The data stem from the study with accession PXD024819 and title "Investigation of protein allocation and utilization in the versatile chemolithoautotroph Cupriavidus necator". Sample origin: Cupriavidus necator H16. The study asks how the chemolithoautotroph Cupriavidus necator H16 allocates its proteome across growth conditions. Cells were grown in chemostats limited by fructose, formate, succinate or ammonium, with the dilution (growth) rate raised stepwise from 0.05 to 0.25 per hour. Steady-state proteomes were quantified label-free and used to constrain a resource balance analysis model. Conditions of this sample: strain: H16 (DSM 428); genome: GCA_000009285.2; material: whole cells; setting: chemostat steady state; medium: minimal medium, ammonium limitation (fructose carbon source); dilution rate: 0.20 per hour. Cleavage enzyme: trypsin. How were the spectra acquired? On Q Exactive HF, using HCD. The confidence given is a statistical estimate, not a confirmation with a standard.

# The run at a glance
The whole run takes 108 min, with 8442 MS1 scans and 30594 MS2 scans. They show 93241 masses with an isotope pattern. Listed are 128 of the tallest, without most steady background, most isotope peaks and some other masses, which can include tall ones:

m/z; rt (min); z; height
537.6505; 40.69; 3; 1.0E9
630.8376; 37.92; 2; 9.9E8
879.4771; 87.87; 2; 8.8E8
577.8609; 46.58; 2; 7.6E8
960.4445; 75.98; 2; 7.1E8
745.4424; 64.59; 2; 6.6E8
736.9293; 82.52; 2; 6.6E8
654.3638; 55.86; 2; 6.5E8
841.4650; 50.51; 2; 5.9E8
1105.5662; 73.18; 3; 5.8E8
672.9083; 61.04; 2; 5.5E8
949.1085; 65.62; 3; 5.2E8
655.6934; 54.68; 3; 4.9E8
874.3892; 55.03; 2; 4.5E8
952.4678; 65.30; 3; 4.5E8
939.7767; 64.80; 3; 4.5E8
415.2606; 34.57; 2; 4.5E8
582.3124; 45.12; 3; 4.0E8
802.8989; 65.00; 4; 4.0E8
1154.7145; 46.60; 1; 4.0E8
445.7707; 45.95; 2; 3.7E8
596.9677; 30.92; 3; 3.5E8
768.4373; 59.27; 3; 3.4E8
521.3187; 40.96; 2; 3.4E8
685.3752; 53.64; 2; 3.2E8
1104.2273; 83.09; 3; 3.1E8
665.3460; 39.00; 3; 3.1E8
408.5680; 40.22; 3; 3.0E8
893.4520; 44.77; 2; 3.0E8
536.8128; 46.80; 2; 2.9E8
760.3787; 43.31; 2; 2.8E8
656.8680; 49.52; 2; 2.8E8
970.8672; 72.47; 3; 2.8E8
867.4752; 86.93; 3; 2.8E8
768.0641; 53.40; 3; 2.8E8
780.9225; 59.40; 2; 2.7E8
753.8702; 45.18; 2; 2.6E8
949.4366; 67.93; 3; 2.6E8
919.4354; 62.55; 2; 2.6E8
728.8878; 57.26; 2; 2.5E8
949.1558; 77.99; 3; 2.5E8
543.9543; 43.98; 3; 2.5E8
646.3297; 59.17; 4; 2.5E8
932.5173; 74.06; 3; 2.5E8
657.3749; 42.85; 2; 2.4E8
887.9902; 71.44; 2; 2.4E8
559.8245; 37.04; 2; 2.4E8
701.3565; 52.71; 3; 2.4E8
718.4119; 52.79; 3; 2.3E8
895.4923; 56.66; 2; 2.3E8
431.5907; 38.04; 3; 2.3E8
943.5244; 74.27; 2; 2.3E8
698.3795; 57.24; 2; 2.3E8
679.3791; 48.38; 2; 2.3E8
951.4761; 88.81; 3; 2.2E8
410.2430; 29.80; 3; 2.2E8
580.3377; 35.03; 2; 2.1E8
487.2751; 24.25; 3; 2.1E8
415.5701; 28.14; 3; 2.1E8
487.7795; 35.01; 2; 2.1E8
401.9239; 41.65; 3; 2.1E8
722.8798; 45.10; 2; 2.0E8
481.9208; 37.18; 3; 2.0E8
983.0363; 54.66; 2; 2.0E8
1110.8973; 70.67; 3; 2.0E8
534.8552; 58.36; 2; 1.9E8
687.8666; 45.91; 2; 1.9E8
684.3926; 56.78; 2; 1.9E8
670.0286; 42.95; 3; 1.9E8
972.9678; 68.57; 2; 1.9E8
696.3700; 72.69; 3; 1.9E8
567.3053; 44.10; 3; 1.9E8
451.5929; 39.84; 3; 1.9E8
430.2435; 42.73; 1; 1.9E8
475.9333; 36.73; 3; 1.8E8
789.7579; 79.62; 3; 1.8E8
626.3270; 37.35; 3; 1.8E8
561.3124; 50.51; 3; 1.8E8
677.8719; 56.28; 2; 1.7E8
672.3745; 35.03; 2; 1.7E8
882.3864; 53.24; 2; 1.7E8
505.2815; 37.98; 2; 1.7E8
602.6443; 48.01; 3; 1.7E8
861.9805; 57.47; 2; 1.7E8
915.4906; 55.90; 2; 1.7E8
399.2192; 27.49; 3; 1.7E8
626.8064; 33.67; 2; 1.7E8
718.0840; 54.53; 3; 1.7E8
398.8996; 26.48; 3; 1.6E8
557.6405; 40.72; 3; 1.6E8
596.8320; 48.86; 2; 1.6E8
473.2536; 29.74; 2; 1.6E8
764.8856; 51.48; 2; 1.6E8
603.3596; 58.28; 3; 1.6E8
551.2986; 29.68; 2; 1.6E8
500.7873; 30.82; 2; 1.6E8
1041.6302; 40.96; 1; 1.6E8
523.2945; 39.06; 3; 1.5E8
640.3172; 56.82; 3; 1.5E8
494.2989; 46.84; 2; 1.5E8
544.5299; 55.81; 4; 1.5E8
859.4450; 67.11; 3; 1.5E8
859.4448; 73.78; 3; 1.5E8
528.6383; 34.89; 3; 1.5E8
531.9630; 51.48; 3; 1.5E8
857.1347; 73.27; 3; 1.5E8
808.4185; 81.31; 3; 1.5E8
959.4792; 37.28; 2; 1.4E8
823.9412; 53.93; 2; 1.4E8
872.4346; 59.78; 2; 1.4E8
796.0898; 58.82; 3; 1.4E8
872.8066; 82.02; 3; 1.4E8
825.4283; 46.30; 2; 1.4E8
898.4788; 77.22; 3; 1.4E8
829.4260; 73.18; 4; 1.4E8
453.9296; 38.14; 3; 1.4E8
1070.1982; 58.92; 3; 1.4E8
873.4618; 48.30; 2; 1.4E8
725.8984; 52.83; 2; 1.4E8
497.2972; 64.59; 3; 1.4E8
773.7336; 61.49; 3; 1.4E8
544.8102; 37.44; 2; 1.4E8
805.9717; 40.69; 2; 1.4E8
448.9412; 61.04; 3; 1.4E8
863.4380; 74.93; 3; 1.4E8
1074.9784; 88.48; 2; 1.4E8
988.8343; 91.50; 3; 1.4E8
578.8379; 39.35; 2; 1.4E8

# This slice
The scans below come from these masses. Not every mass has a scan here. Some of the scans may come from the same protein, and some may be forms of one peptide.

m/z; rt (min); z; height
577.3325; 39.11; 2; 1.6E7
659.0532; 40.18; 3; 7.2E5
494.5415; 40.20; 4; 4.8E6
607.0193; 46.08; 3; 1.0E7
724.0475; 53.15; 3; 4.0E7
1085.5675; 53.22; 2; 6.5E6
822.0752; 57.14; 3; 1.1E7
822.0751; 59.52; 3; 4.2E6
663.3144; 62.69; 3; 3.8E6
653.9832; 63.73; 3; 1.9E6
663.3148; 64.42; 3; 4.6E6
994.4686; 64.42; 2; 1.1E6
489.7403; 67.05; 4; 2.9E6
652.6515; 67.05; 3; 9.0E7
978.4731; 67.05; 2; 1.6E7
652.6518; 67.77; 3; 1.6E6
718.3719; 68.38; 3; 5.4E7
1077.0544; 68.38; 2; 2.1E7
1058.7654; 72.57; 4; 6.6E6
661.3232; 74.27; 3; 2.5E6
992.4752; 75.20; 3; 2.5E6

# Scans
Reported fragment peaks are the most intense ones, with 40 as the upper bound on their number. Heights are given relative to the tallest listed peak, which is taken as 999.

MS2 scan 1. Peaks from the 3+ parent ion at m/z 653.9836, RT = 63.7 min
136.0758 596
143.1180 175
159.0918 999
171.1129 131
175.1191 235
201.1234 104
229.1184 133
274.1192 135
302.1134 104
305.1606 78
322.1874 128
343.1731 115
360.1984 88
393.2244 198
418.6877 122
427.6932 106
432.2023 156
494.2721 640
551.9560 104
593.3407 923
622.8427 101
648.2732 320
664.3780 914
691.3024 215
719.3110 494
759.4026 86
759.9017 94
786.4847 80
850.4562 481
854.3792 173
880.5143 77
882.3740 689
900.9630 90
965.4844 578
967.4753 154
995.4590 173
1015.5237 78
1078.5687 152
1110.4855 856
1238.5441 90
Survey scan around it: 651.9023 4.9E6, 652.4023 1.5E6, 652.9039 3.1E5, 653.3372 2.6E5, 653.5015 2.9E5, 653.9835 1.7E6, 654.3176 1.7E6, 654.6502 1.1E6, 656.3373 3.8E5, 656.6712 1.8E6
Annotation: 175.12 = y1 +R | 322.19 = y2 +F | 393.22 = y3 +A | 494.27 = y4 +T | 593.34 = y5 +V | 664.38 = y6 +A | 850.46 = y7 +W | 965.48 = y8 +D | 1078.57 = y9 +L | 343.17 = b3 +RAD | 648.27 = b5 +W[Trp->Kynurenin]D | 719.31 = b6 +A | 882.37 = b7 +Y | 995.46 = b8 +L | 1110.49 = b9 +D | 305.16 = y2-17 | 854.38 = a7 | 143.12 = AV-28 internal | 171.11 = AV internal | 201.12 = VT internal | 229.12 = LD internal | 274.12 = DW-28 internal | 302.11 = DW internal | 136.08 = immonium Y | 159.09 = immonium W
Candidate: RADW[Trp->Kynurenin]DAYLDWAVTAFR, 0.85; else something else, 0.15
Source protein: 5-methyltetrahydropteroyltriglutamate--homocysteine methyltransferase (metE, Q0K0V6)

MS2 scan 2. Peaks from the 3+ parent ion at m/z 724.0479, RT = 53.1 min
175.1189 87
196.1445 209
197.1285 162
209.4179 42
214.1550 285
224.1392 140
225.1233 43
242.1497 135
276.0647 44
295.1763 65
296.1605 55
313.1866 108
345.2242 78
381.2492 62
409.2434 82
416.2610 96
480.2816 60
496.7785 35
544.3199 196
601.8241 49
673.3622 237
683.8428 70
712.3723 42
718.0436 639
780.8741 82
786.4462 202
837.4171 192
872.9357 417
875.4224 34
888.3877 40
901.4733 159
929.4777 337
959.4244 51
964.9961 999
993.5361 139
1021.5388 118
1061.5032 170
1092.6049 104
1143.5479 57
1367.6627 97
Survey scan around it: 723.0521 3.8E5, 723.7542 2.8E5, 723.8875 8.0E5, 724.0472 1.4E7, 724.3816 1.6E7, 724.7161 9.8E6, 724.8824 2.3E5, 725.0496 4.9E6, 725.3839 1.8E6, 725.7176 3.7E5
Annotation: 175.12 = y1 +R | 345.22 = y3 +GI | 416.26 = y4 +A | 544.32 = y5 +Q | 673.36 = y6 +E | 786.45 = y7 +L | 901.47 = y8 +D | 1061.50 = y9 +C[Carbamidomethyl] | 780.87 = y13^2 | 837.42 = y14^2 +I | 872.94 = y15^2 +A | 929.48 = y16^2 +L | 965.00 = y17^2 +A | 1021.54 = y18^2 +L | 242.15 = b2 +QL | 313.19 = b3 +A | 1143.55 = y10-17 | 224.14 = b2-18 | 225.12 = b2-17 | 295.18 = b3-18 | 296.16 = b3-17 | 409.24 = b4-17 | 480.28 = b5-17 | 993.54 = b9-17 | 496.78 = b9-18^2 | 1092.60 = b10-17 | 1367.66 = b12-17 | 683.84 = b12-18^2 | 214.16 = a2 | 718.04 = p-18^3 | 276.06 = C[Carbamidomethyl]D internal
Candidate: QLALAIRDEVC[Carbamidomethyl]DLEQAGIR, 0.99
Source protein: 5-methyltetrahydropteroyltriglutamate--homocysteine methyltransferase (metE, Q0K0V6)

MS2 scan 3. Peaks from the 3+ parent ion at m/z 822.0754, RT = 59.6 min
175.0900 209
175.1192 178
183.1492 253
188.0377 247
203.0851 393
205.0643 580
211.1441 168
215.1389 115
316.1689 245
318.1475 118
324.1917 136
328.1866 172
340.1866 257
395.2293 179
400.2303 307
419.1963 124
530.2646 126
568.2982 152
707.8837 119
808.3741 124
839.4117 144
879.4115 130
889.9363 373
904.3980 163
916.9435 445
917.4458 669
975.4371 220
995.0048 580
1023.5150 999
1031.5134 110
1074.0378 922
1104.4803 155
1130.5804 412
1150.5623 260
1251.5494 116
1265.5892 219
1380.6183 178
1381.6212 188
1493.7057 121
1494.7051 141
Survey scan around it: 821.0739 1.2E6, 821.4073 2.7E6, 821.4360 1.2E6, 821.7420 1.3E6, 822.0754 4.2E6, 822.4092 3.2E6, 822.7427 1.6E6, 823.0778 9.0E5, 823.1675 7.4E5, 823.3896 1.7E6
Annotation: 175.12 = y1 +R | 400.23 = y3 +QP | 839.41 = y13^2 | 889.94 = y14^2 +T | 995.00 = y16^2 +PI | 1023.52 = y17^2 +G | 1074.04 = y18^2 +T | 1130.58 = y19^2 +L | 205.06 = b2 +GM[Oxidation] | 318.15 = b3 +L | 419.20 = b4 +T | 183.15 = PI-28 internal | 211.14 = PI internal | 215.14 = LT internal
Candidate: GM[Oxidation]LTGPITMLQWSFVRDDQPR, 0.90
Source protein: 5-methyltetrahydropteroyltriglutamate--homocysteine methyltransferase (metE, Q0K0V6)

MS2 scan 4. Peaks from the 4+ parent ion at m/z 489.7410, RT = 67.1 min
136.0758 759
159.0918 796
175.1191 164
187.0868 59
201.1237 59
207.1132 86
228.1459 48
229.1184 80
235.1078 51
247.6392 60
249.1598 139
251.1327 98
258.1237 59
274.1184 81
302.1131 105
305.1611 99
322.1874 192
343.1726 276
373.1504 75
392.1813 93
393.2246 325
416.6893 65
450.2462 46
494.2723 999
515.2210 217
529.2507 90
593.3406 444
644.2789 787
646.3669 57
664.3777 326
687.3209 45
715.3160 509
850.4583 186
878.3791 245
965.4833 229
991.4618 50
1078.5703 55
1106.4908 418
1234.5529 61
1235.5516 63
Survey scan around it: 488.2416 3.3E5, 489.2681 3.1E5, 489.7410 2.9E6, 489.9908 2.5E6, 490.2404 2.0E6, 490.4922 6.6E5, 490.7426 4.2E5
Compared with scan 1, the neutral mass is about 3.99 Da lighter. The peaks in common include scan 1's y2, y3, y4, y5, y6, y7, y8 and y9. Shifted by that mass: that scan's b5 to 644.28, b6 to 715.32, b7 to 878.38, b8 to 991.46, b9 to 1106.49.
Annotation: 175.12 = y1 +R | 322.19 = y2 +F | 393.22 = y3 +A | 494.27 = y4 +T | 247.64 = y4^2 | 593.34 = y5 +V | 664.38 = y6 +A | 850.46 = y7 +W | 965.48 = y8 +D | 1078.57 = y9 +L | 228.15 = b2 +RA | 343.17 = b3 +D | 529.25 = b4 +W | 644.28 = b5 +D | 715.32 = b6 +A | 878.38 = b7 +Y | 991.46 = b8 +L | 1106.49 = b9 +D | 305.16 = y2-17 | 646.37 = y6-18 | 687.32 = a6 | 201.12 = VT internal | 207.11 = AY-28 internal | 229.12 = LD internal | 235.11 = AY internal | 258.12 = WA internal | 274.12 = DW-28 internal | 302.11 = DW internal | 373.15 = ADW internal | 392.18 = YLD internal | 136.08 = immonium Y | 159.09 = immonium W
Candidate: RADWDAYLDWAVTAFR, 0.99
Source protein: 5-methyltetrahydropteroyltriglutamate--homocysteine methyltransferase (metE, Q0K0V6)

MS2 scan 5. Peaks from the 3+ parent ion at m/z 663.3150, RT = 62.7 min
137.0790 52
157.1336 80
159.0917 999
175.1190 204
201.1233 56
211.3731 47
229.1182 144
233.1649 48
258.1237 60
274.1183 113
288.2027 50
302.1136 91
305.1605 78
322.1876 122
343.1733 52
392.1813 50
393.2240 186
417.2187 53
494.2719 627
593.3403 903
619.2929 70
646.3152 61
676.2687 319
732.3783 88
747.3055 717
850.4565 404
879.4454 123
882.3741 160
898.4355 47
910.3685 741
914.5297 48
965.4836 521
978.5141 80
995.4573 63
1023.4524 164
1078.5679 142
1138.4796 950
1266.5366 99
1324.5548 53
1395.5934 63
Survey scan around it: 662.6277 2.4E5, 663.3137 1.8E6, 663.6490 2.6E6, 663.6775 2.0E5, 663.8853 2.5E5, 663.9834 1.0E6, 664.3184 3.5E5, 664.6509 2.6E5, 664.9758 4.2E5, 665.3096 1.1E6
Against scan 4, the neutral mass is about 31.99 Da heavier. Shared peaks include scan 4's y1, y2, y3, y4, y5, y7, y8 and y9. Shifted by that mass: scan 4's b5 to 676.27, b6 to 747.31, b7 to 910.37, b8 to 1023.45, b9 to 1138.48.
Annotation: 175.12 = y1 +R | 322.19 = y2 +F | 393.22 = y3 +A | 494.27 = y4 +T | 593.34 = y5 +V | 850.46 = y7 +WA | 965.48 = y8 +D | 1078.57 = y9 +L | 343.17 = b3 +RAD | 676.27 = b5 +W[Dioxidation]D | 747.31 = b6 +A | 910.37 = b7 +Y | 1023.45 = b8 +L | 1138.48 = b9 +D | 1324.55 = b10 +W | 1395.59 = b11 +A | 305.16 = y2-17 | 417.22 = y7-17^2 | 882.37 = a7 | 995.46 = a8 | 201.12 = VT internal | 229.12 = LD internal | 258.12 = WA internal | 274.12 = DW-28 internal | 302.11 = DW internal | 392.18 = YLD internal | 159.09 = immonium W
Candidate: RADW[Dioxidation]DAYLDWAVTAFR, 0.85; else something else, 0.15
Source protein: 5-methyltetrahydropteroyltriglutamate--homocysteine methyltransferase (metE, Q0K0V6)

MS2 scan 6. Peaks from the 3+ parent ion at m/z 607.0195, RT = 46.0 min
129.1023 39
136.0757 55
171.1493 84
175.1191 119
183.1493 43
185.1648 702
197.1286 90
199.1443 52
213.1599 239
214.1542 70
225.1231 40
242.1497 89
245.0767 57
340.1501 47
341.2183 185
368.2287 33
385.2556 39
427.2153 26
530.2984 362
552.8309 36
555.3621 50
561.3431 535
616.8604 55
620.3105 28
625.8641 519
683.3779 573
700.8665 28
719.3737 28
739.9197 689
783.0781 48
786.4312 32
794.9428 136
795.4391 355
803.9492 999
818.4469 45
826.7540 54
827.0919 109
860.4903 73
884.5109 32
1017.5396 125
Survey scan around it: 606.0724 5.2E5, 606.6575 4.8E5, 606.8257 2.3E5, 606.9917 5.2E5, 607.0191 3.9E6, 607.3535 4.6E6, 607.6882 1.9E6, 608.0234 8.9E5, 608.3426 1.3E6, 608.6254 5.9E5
Annotation: 175.12 = y1 +R | 385.26 = y3 +PL | 555.36 = y5 +GL | 561.34 = y10^2 | 625.86 = y11^2 +E | 683.38 = y12^2 +D | 739.92 = y13^2 +I | 803.95 = y14^2 +Q | 860.49 = y15^2 +I | 213.16 = b2 +VI | 341.22 = b3 +Q | 368.23 = y3-17 | 552.83 = y10-17^2 | 616.86 = y11-18^2 | 794.94 = y14-18^2 | 185.16 = a2 | 214.15 = IQ-28 internal | 242.15 = IQ internal | 245.08 = DE internal
Candidate: VIQIDEPALREGLPLR, 0.99
Source protein: 5-methyltetrahydropteroyltriglutamate--homocysteine methyltransferase (metE, Q0K0V6)

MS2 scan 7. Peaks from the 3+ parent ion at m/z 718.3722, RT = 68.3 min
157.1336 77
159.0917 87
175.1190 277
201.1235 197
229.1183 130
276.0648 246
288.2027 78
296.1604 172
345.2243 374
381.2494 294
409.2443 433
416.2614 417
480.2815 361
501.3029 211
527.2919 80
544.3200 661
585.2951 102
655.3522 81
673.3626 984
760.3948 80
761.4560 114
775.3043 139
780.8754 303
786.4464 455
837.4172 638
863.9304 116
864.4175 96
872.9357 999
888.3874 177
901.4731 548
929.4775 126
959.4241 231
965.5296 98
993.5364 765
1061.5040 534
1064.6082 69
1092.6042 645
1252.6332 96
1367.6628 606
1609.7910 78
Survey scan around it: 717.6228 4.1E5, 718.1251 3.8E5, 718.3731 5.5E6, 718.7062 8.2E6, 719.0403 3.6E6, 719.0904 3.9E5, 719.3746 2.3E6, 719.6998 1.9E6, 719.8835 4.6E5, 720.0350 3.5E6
Compared with scan 2, this peptide measures about 17.03 Da lighter. Recurring here: that scan's y6, y7, y8, y9, y13^2, y14^2, y15^2 and y16^2. Shifted by that mass: that scan's b3 to 296.16.
Annotation: 175.12 = y1 +R | 288.20 = y2 +I | 345.22 = y3 +G | 416.26 = y4 +A | 544.32 = y5 +Q | 673.36 = y6 +E | 786.45 = y7 +L | 901.47 = y8 +D | 1061.50 = y9 +C[Carbamidomethyl] | 780.88 = y13^2 | 837.42 = y14^2 +I | 872.94 = y15^2 +A | 929.48 = y16^2 +L | 296.16 = b3 +[Gln->pyro-Glu]-QLA | 409.24 = b4 +L | 480.28 = b5 +A | 993.54 = b9 | 1092.60 = b10 +V | 1252.63 = b11 +C[Carbamidomethyl] | 1367.66 = b12 +D | 1609.79 = b14 +LE | 527.29 = y5-17 | 655.35 = y6-18 | 863.93 = y15-18^2 | 864.42 = y15-17^2 | 381.25 = a4 | 1064.61 = a10 | 201.12 = EV-28 internal | 229.12 = EV internal | 276.06 = C[Carbamidomethyl]D internal
Candidate: [Gln->pyro-Glu]-QLALAIRDEVC[Carbamidomethyl]DLEQAGIR, 0.99
Source protein: 5-methyltetrahydropteroyltriglutamate--homocysteine methyltransferase (metE, Q0K0V6)

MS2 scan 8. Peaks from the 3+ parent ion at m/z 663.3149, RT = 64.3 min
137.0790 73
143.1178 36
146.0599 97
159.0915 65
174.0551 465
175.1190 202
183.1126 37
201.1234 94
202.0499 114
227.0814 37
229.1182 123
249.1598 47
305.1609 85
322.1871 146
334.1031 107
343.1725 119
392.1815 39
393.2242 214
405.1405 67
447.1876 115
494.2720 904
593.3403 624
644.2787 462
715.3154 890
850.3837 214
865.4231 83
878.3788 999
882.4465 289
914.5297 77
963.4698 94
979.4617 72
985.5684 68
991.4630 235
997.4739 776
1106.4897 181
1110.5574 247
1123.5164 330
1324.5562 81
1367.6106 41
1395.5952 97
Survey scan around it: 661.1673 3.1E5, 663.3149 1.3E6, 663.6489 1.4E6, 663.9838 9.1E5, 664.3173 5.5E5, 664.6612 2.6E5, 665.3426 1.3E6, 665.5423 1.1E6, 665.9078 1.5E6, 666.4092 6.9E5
Same precursor as scan 5, but 2 min later. A modification may sit on another residue here, which would move the fragments between the two sites. Recurring here: scan 5's b3, b10, b11, y1, y2, y3, y4 and y5.
Annotation: 175.12 = y1 +R | 322.19 = y2 +F | 393.22 = y3 +A | 494.27 = y4 +T | 593.34 = y5 +V | 882.45 = y7 +W[Dioxidation]A | 997.47 = y8 +D | 1110.56 = y9 +L | 343.17 = b3 +RAD | 644.28 = b5 +WD | 715.32 = b6 +A | 878.38 = b7 +Y | 991.46 = b8 +L | 1106.49 = b9 +D | 1324.56 = b10 +W[Dioxidation] | 1395.60 = b11 +A | 305.16 = y2-17 | 865.42 = y7-17 | 979.46 = y8-18 | 850.38 = a7 | 963.47 = a8 | 183.11 = VT-18 internal | 201.12 = VT internal | 229.12 = LD internal | 334.10 = DW[Dioxidation] internal | 392.18 = YLD internal | 405.14 = DW[Dioxidation]A internal | 447.19 = LDW[Dioxidation] internal | 159.09 = immonium W
Candidate: RADWDAYLDW[Dioxidation]AVTAFR, 0.90
Source protein: 5-methyltetrahydropteroyltriglutamate--homocysteine methyltransferase (metE, Q0K0V6)

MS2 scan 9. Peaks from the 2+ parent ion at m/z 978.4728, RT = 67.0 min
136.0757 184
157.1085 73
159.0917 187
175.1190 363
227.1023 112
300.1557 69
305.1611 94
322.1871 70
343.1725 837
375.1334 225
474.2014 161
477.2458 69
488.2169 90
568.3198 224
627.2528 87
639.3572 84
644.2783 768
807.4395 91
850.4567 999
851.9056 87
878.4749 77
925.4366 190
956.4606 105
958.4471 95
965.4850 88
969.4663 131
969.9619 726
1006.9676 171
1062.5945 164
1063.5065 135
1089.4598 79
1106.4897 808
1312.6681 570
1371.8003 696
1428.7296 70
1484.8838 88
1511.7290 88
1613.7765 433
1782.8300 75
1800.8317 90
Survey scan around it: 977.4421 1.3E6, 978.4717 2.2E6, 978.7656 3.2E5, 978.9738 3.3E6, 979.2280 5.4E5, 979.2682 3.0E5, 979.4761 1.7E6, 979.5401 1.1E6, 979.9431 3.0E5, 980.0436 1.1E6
The same neutral mass as scan 4, at another charge and at about the same time. Shared peaks include that scan's b3, b5, b9, y1, y2, y7 and y8.
Annotation: 175.12 = y1 +R | 322.19 = y2 +F | 850.46 = y7 | 965.49 = y8 +D | 1312.67 = y11 +AYL | 1613.78 = y13 +WD | 343.17 = b3 +RAD | 644.28 = b5 +WD | 1106.49 = b9 | 157.11 = y1-18 | 305.16 = y2-17 | 477.25 = y4-17 | 627.25 = b5-17 | 1089.46 = b9-17 | 969.47 = p-18^2 | 969.96 = p-17^2 | 136.08 = immonium Y | 159.09 = immonium W
Candidate: RADWDAYLDWAVTAFR, 0.90
Source protein: 5-methyltetrahydropteroyltriglutamate--homocysteine methyltransferase (metE, Q0K0V6)

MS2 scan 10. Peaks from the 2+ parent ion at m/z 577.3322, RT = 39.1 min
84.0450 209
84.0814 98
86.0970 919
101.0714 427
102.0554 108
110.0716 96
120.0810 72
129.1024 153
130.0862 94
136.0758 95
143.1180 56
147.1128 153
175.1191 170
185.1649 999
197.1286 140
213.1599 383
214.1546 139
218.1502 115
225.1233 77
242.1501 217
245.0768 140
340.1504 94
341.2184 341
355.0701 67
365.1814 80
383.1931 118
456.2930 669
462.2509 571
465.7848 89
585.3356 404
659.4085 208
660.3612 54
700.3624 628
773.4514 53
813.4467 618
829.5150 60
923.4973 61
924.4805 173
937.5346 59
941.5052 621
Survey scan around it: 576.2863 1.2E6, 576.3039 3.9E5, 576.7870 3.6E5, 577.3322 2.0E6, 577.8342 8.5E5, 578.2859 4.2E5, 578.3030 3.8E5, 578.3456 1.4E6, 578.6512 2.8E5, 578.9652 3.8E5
Relative to scan 6, this peptide measures about 665.39 Da lighter. Shared peaks include scan 6's b2, b3 and y1.
Annotation: 175.12 = y1 +R | 456.29 = y4 +PAL | 585.34 = y5 +E | 700.36 = y6 +D | 813.45 = y7 +I | 941.51 = y8 +Q | 213.16 = b2 +VI | 341.22 = b3 +Q | 923.50 = y8-18 | 924.48 = y8-17 | 462.25 = y8-18^2 | 185.16 = a2 | 214.15 = IQ-28 internal | 242.15 = IQ internal | 245.08 = DE internal | 84.05 = immonium E-18 | 86.10 = immonium L/I | 101.07 = immonium Q | 102.06 = immonium E
Candidate: VIQIDEPALR, 0.99
Source protein: 5-methyltetrahydropteroyltriglutamate--homocysteine methyltransferase (metE, Q0K0V6)

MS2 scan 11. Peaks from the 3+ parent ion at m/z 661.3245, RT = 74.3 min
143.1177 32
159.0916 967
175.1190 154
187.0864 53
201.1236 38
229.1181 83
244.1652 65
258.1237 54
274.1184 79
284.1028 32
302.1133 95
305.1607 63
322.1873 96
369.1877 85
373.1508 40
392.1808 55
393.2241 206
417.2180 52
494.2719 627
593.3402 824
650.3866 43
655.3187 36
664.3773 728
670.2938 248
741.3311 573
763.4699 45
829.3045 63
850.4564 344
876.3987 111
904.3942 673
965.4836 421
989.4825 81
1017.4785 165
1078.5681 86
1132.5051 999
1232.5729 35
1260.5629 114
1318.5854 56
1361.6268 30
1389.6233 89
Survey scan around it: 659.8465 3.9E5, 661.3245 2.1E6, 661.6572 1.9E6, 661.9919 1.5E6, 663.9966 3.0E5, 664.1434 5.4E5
Relative to scan 4, the neutral mass is about 26.02 Da heavier. Recurring here: scan 4's y2, y3, y4, y5, y6, y7, y8 and y9. Shifted by that mass: scan 4's b3 to 369.19, b5 to 670.29, b6 to 741.33, b7 to 904.39, b8 to 1017.48.
Annotation: 175.12 = y1 +R | 322.19 = y2 +F | 393.22 = y3 +A | 494.27 = y4 +T | 593.34 = y5 +V | 664.38 = y6 +A | 850.46 = y7 +W | 965.48 = y8 +D | 1078.57 = y9 +L | 369.19 = b3 +[Delta:H(2)C(2)]-RAD | 670.29 = b5 +WD | 741.33 = b6 +A | 904.39 = b7 +Y | 1017.48 = b8 +L | 1132.51 = b9 +D | 1318.59 = b10 +W | 1389.62 = b11 +A | 305.16 = y2-17 | 417.22 = y7-17^2 | 876.40 = a7 | 989.48 = a8 | 1361.63 = a11 | 655.32 = p-18^3 | 201.12 = VT internal | 229.12 = LD internal | 258.12 = WA internal | 274.12 = DW-28 internal | 302.11 = DW internal | 373.15 = ADW internal | 392.18 = YLD internal | 159.09 = immonium W
Candidate: [Delta:H(2)C(2)]-RADWDAYLDWAVTAFR, 0.60; else something else, 0.40
Source protein: 5-methyltetrahydropteroyltriglutamate--homocysteine methyltransferase (metE, Q0K0V6), if the peptide is right

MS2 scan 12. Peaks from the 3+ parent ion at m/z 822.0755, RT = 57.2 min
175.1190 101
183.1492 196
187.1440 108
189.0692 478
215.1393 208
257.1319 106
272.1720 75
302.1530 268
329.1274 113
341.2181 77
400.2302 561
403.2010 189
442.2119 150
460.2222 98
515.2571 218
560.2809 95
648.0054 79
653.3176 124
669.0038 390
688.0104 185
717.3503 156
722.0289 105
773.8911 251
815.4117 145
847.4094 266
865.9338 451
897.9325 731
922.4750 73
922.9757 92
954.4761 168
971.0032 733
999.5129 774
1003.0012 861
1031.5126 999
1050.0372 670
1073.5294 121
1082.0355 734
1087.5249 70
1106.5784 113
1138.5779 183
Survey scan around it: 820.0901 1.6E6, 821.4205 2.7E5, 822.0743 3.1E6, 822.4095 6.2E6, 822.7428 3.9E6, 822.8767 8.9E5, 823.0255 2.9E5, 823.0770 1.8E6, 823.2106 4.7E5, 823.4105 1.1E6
Annotation: 175.12 = y1 +R | 272.17 = y2 +P | 400.23 = y3 +Q | 515.26 = y4 +D | 560.28 = y9^2 | 653.32 = y10^2 +W | 717.35 = y11^2 +Q | 773.89 = y12^2 +L | 847.41 = y13^2 +M[Oxidation] | 897.93 = y14^2 +T | 954.48 = y15^2 +I | 1003.00 = y16^2 +P | 1082.04 = y18^2 +TG | 1138.58 = y19^2 +L | 189.07 = b2 +GM | 302.15 = b3 +L | 403.20 = b4 +T | 460.22 = b5 +G | 815.41 = y13-64^2 | 865.93 = y14-64^2 | 922.48 = y15-64^2 | 971.00 = y16-64^2 | 1050.04 = y18-64^2 | 1073.53 = y18-17^2 | 1106.58 = y19-64^2 | 442.21 = b5-18 | 187.14 = LT-28 internal | 215.14 = LT internal | 922.98 = y15-64^2 13C
Candidate: GMLTGPITM[Oxidation]LQWSFVRDDQPR, 0.99
Source protein: 5-methyltetrahydropteroyltriglutamate--homocysteine methyltransferase (metE, Q0K0V6)

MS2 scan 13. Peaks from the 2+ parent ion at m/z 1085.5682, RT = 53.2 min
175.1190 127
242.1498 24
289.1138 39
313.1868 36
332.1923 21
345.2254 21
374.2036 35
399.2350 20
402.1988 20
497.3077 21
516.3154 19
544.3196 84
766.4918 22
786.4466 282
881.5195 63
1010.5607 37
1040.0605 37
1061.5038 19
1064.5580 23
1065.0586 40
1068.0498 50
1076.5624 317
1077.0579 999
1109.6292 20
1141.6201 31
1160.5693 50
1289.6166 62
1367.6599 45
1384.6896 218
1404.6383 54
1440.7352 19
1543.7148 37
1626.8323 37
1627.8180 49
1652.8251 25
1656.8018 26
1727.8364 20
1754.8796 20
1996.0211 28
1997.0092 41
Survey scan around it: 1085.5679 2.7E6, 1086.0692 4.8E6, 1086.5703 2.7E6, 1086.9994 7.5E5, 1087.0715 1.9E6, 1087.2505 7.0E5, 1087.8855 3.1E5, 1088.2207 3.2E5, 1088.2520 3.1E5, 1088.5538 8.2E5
The same neutral mass as scan 2, in a different charge state and at about the same time. Shared peaks include that scan's b2, b3, y1, y3, y5, y7 and y9.
Annotation: 175.12 = y1 +R | 345.23 = y3 +GI | 544.32 = y5 +QA | 786.45 = y7 +LE | 1061.50 = y9 +C[Carbamidomethyl]D | 1160.57 = y10 +V | 1289.62 = y11 +E | 1404.64 = y12 +D | 242.15 = b2 +QL | 313.19 = b3 +A | 497.31 = b5 +LA | 766.49 = b7 +IR | 881.52 = b8 +D | 1010.56 = b9 +E | 1109.63 = b10 +V | 1384.69 = b12 +C[Carbamidomethyl]D | 1754.88 = b15 +LEQ | 1996.02 = b18 +AGI | 399.24 = y4-17 | 1543.71 = y13-17 | 1656.80 = y14-17 | 1727.84 = y15-17 | 1367.66 = b12-17 | 1076.56 = p-18^2 | 1077.06 = p-17^2 | 1997.01 = b18 13C
Candidate: QLALAIRDEVC[Carbamidomethyl]DLEQAGIR, 0.99
Source protein: 5-methyltetrahydropteroyltriglutamate--homocysteine methyltransferase (metE, Q0K0V6)

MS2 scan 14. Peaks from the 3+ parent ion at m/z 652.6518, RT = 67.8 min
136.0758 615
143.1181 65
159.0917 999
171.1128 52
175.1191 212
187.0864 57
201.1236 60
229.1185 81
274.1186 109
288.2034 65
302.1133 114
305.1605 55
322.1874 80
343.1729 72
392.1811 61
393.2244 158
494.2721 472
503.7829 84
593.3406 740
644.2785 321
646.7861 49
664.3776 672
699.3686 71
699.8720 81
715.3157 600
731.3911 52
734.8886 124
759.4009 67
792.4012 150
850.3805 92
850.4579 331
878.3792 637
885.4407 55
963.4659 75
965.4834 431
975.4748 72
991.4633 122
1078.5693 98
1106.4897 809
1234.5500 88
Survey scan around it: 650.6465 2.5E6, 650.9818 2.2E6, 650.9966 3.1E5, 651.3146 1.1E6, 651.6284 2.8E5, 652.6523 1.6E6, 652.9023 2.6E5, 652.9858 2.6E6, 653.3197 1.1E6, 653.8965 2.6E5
The same neutral mass as scan 4, in a different charge state. Shared peaks include scan 4's y2, y3, y4, y5, y6, y7, y8 and y9.
Annotation: 175.12 = y1 +R | 322.19 = y2 +F | 393.22 = y3 +A | 494.27 = y4 +T | 593.34 = y5 +V | 664.38 = y6 +A | 850.46 = y7 +W | 965.48 = y8 +D | 1078.57 = y9 +L | 343.17 = b3 +RAD | 644.28 = b5 +WD | 715.32 = b6 +A | 878.38 = b7 +Y | 991.46 = b8 +L | 1106.49 = b9 +D | 646.79 = b10^2 +W | 305.16 = y2-17 | 850.38 = a7 | 963.47 = a8 | 143.12 = AV-28 internal | 171.11 = AV internal | 201.12 = VT internal | 229.12 = LD internal | 274.12 = DW-28 internal | 302.11 = DW internal | 392.18 = YLD internal | 136.08 = immonium Y | 159.09 = immonium W
Candidate: RADWDAYLDWAVTAFR, 0.99
Source protein: 5-methyltetrahydropteroyltriglutamate--homocysteine methyltransferase (metE, Q0K0V6)

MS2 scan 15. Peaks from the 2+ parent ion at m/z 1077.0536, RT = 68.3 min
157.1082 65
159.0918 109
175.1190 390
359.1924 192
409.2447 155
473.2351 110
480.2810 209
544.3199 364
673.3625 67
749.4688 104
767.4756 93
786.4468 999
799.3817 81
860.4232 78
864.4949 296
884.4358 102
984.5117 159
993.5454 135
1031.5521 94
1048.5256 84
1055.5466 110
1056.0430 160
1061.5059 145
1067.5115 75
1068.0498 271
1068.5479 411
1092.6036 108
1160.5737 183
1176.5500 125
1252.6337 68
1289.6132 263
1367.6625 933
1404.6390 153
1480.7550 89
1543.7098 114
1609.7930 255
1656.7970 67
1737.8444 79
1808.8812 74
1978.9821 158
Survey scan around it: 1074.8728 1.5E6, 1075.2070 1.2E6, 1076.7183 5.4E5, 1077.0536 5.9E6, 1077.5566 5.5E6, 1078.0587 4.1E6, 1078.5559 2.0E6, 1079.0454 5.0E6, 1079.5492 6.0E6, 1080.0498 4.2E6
The same neutral mass as scan 7, at another charge and at about the same time. Recurring here: that scan's b11, b12, b14, y1, y5, y6, y7 and y9.
Annotation: 175.12 = y1 +R | 544.32 = y5 | 673.36 = y6 +E | 786.45 = y7 +L | 1061.51 = y9 +C[Carbamidomethyl]D | 1160.57 = y10 +V | 1289.61 = y11 +E | 1404.64 = y12 +D | 409.24 = b4 | 480.28 = b5 +A | 749.47 = b7 +IR | 864.49 = b8 +D | 993.55 = b9 +E | 1092.60 = b10 +V | 1252.63 = b11 +C[Carbamidomethyl] | 1367.66 = b12 +D | 1480.76 = b13 +L | 1609.79 = b14 +E | 1737.84 = b15 +Q | 1808.88 = b16 +A | 1978.98 = b18 +GI | 157.11 = y1-18 | 1543.71 = y13-17 | 1656.80 = y14-17 | 860.42 = b15-18^2 | 1068.05 = p-18^2 | 1068.55 = p-17^2
Candidate: [Gln->pyro-Glu]-QLALAIRDEVC[Carbamidomethyl]DLEQAGIR, 0.99
Source protein: 5-methyltetrahydropteroyltriglutamate--homocysteine methyltransferase (metE, Q0K0V6)

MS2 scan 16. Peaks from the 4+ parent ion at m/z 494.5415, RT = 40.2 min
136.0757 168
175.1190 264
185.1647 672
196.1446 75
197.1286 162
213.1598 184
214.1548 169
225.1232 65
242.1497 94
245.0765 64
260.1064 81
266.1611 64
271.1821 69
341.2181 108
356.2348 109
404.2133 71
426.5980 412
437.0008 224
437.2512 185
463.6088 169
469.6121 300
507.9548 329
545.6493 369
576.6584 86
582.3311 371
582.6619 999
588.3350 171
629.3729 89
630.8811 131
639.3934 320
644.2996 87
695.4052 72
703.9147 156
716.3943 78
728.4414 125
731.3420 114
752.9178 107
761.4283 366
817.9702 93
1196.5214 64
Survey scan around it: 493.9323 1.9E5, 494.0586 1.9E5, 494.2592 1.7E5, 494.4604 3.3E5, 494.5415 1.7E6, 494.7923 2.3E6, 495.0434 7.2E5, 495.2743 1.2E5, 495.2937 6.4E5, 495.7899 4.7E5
Relative to scan 6, this peptide measures about 156.10 Da heavier. Recurring here: scan 6's b2, b3 and y1. Shifted by that mass, divided by the ion's charge: scan 6's y10^2 to 639.39 (y11^2 here), y11^2 to 703.91 (y12^2 here), y12^2 to 761.43 (y13^2 here), y13^2 to 817.97 (y14^2 here).
Annotation: 175.12 = y1 +R | 271.18 = y4^2 +PLR | 356.23 = y6^2 +GL | 639.39 = y11^2 | 426.60 = y11^3 | 703.91 = y12^2 +E | 469.61 = y12^3 | 761.43 = y13^2 +D | 507.95 = y13^3 | 817.97 = y14^2 +I | 545.65 = y14^3 | 588.34 = y15^3 +Q | 213.16 = b2 +VI | 341.22 = b3 +Q | 630.88 = y11-17^2 | 695.41 = y12-17^2 | 752.92 = y13-17^2 | 185.16 = a2 | 214.15 = IQ-28 internal | 242.15 = IQ internal | 245.08 = DE internal
Candidate: VIQIDEPALREGLPLRR, 0.99
Source protein: 5-methyltetrahydropteroyltriglutamate--homocysteine methyltransferase (metE, Q0K0V6)

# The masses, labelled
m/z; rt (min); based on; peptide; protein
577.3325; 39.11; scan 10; VIQIDEPALR; metE
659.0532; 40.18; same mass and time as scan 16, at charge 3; VIQIDEPALREGLPLRR; metE
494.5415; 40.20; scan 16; VIQIDEPALREGLPLRR; metE
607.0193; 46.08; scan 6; VIQIDEPALREGLPLR; metE
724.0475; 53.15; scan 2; QLALAIRDEVC[Carbamidomethyl]DLEQAGIR; metE
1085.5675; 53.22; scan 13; QLALAIRDEVC[Carbamidomethyl]DLEQAGIR; metE
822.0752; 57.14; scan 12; GMLTGPITM[Oxidation]LQWSFVRDDQPR; metE
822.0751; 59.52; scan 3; GM[Oxidation]LTGPITMLQWSFVRDDQPR; metE
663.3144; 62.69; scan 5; RADW[Dioxidation]DAYLDWAVTAFR; metE
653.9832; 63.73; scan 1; RADW[Trp->Kynurenin]DAYLDWAVTAFR; metE
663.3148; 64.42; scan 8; RADWDAYLDW[Dioxidation]AVTAFR; metE
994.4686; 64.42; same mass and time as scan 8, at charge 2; RADWDAYLDW[Dioxidation]AVTAFR; metE
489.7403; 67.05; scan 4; RADWDAYLDWAVTAFR; metE
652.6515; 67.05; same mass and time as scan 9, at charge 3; RADWDAYLDWAVTAFR; metE
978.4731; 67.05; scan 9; RADWDAYLDWAVTAFR; metE
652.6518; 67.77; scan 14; RADWDAYLDWAVTAFR; metE
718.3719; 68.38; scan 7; [Gln->pyro-Glu]-QLALAIRDEVC[Carbamidomethyl]DLEQAGIR; metE
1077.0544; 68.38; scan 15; [Gln->pyro-Glu]-QLALAIRDEVC[Carbamidomethyl]DLEQAGIR; metE
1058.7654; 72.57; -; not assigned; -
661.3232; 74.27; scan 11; [Delta:H(2)C(2)]-RADWDAYLDWAVTAFR (uncertain); metE, if the peptide is right
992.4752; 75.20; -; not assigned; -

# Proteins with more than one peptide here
- Scans 1, 2, 3, 4, 5, 6, 7, 8, 9, 10, 12, 13, 14, 15 and 16: 6 peptides of 5-methyltetrahydropteroyltriglutamate--homocysteine methyltransferase (metE, Q0K0V6). These scans cover residues 551-571 and 577-627 of its 792 residues. Scan 11 may belong here too.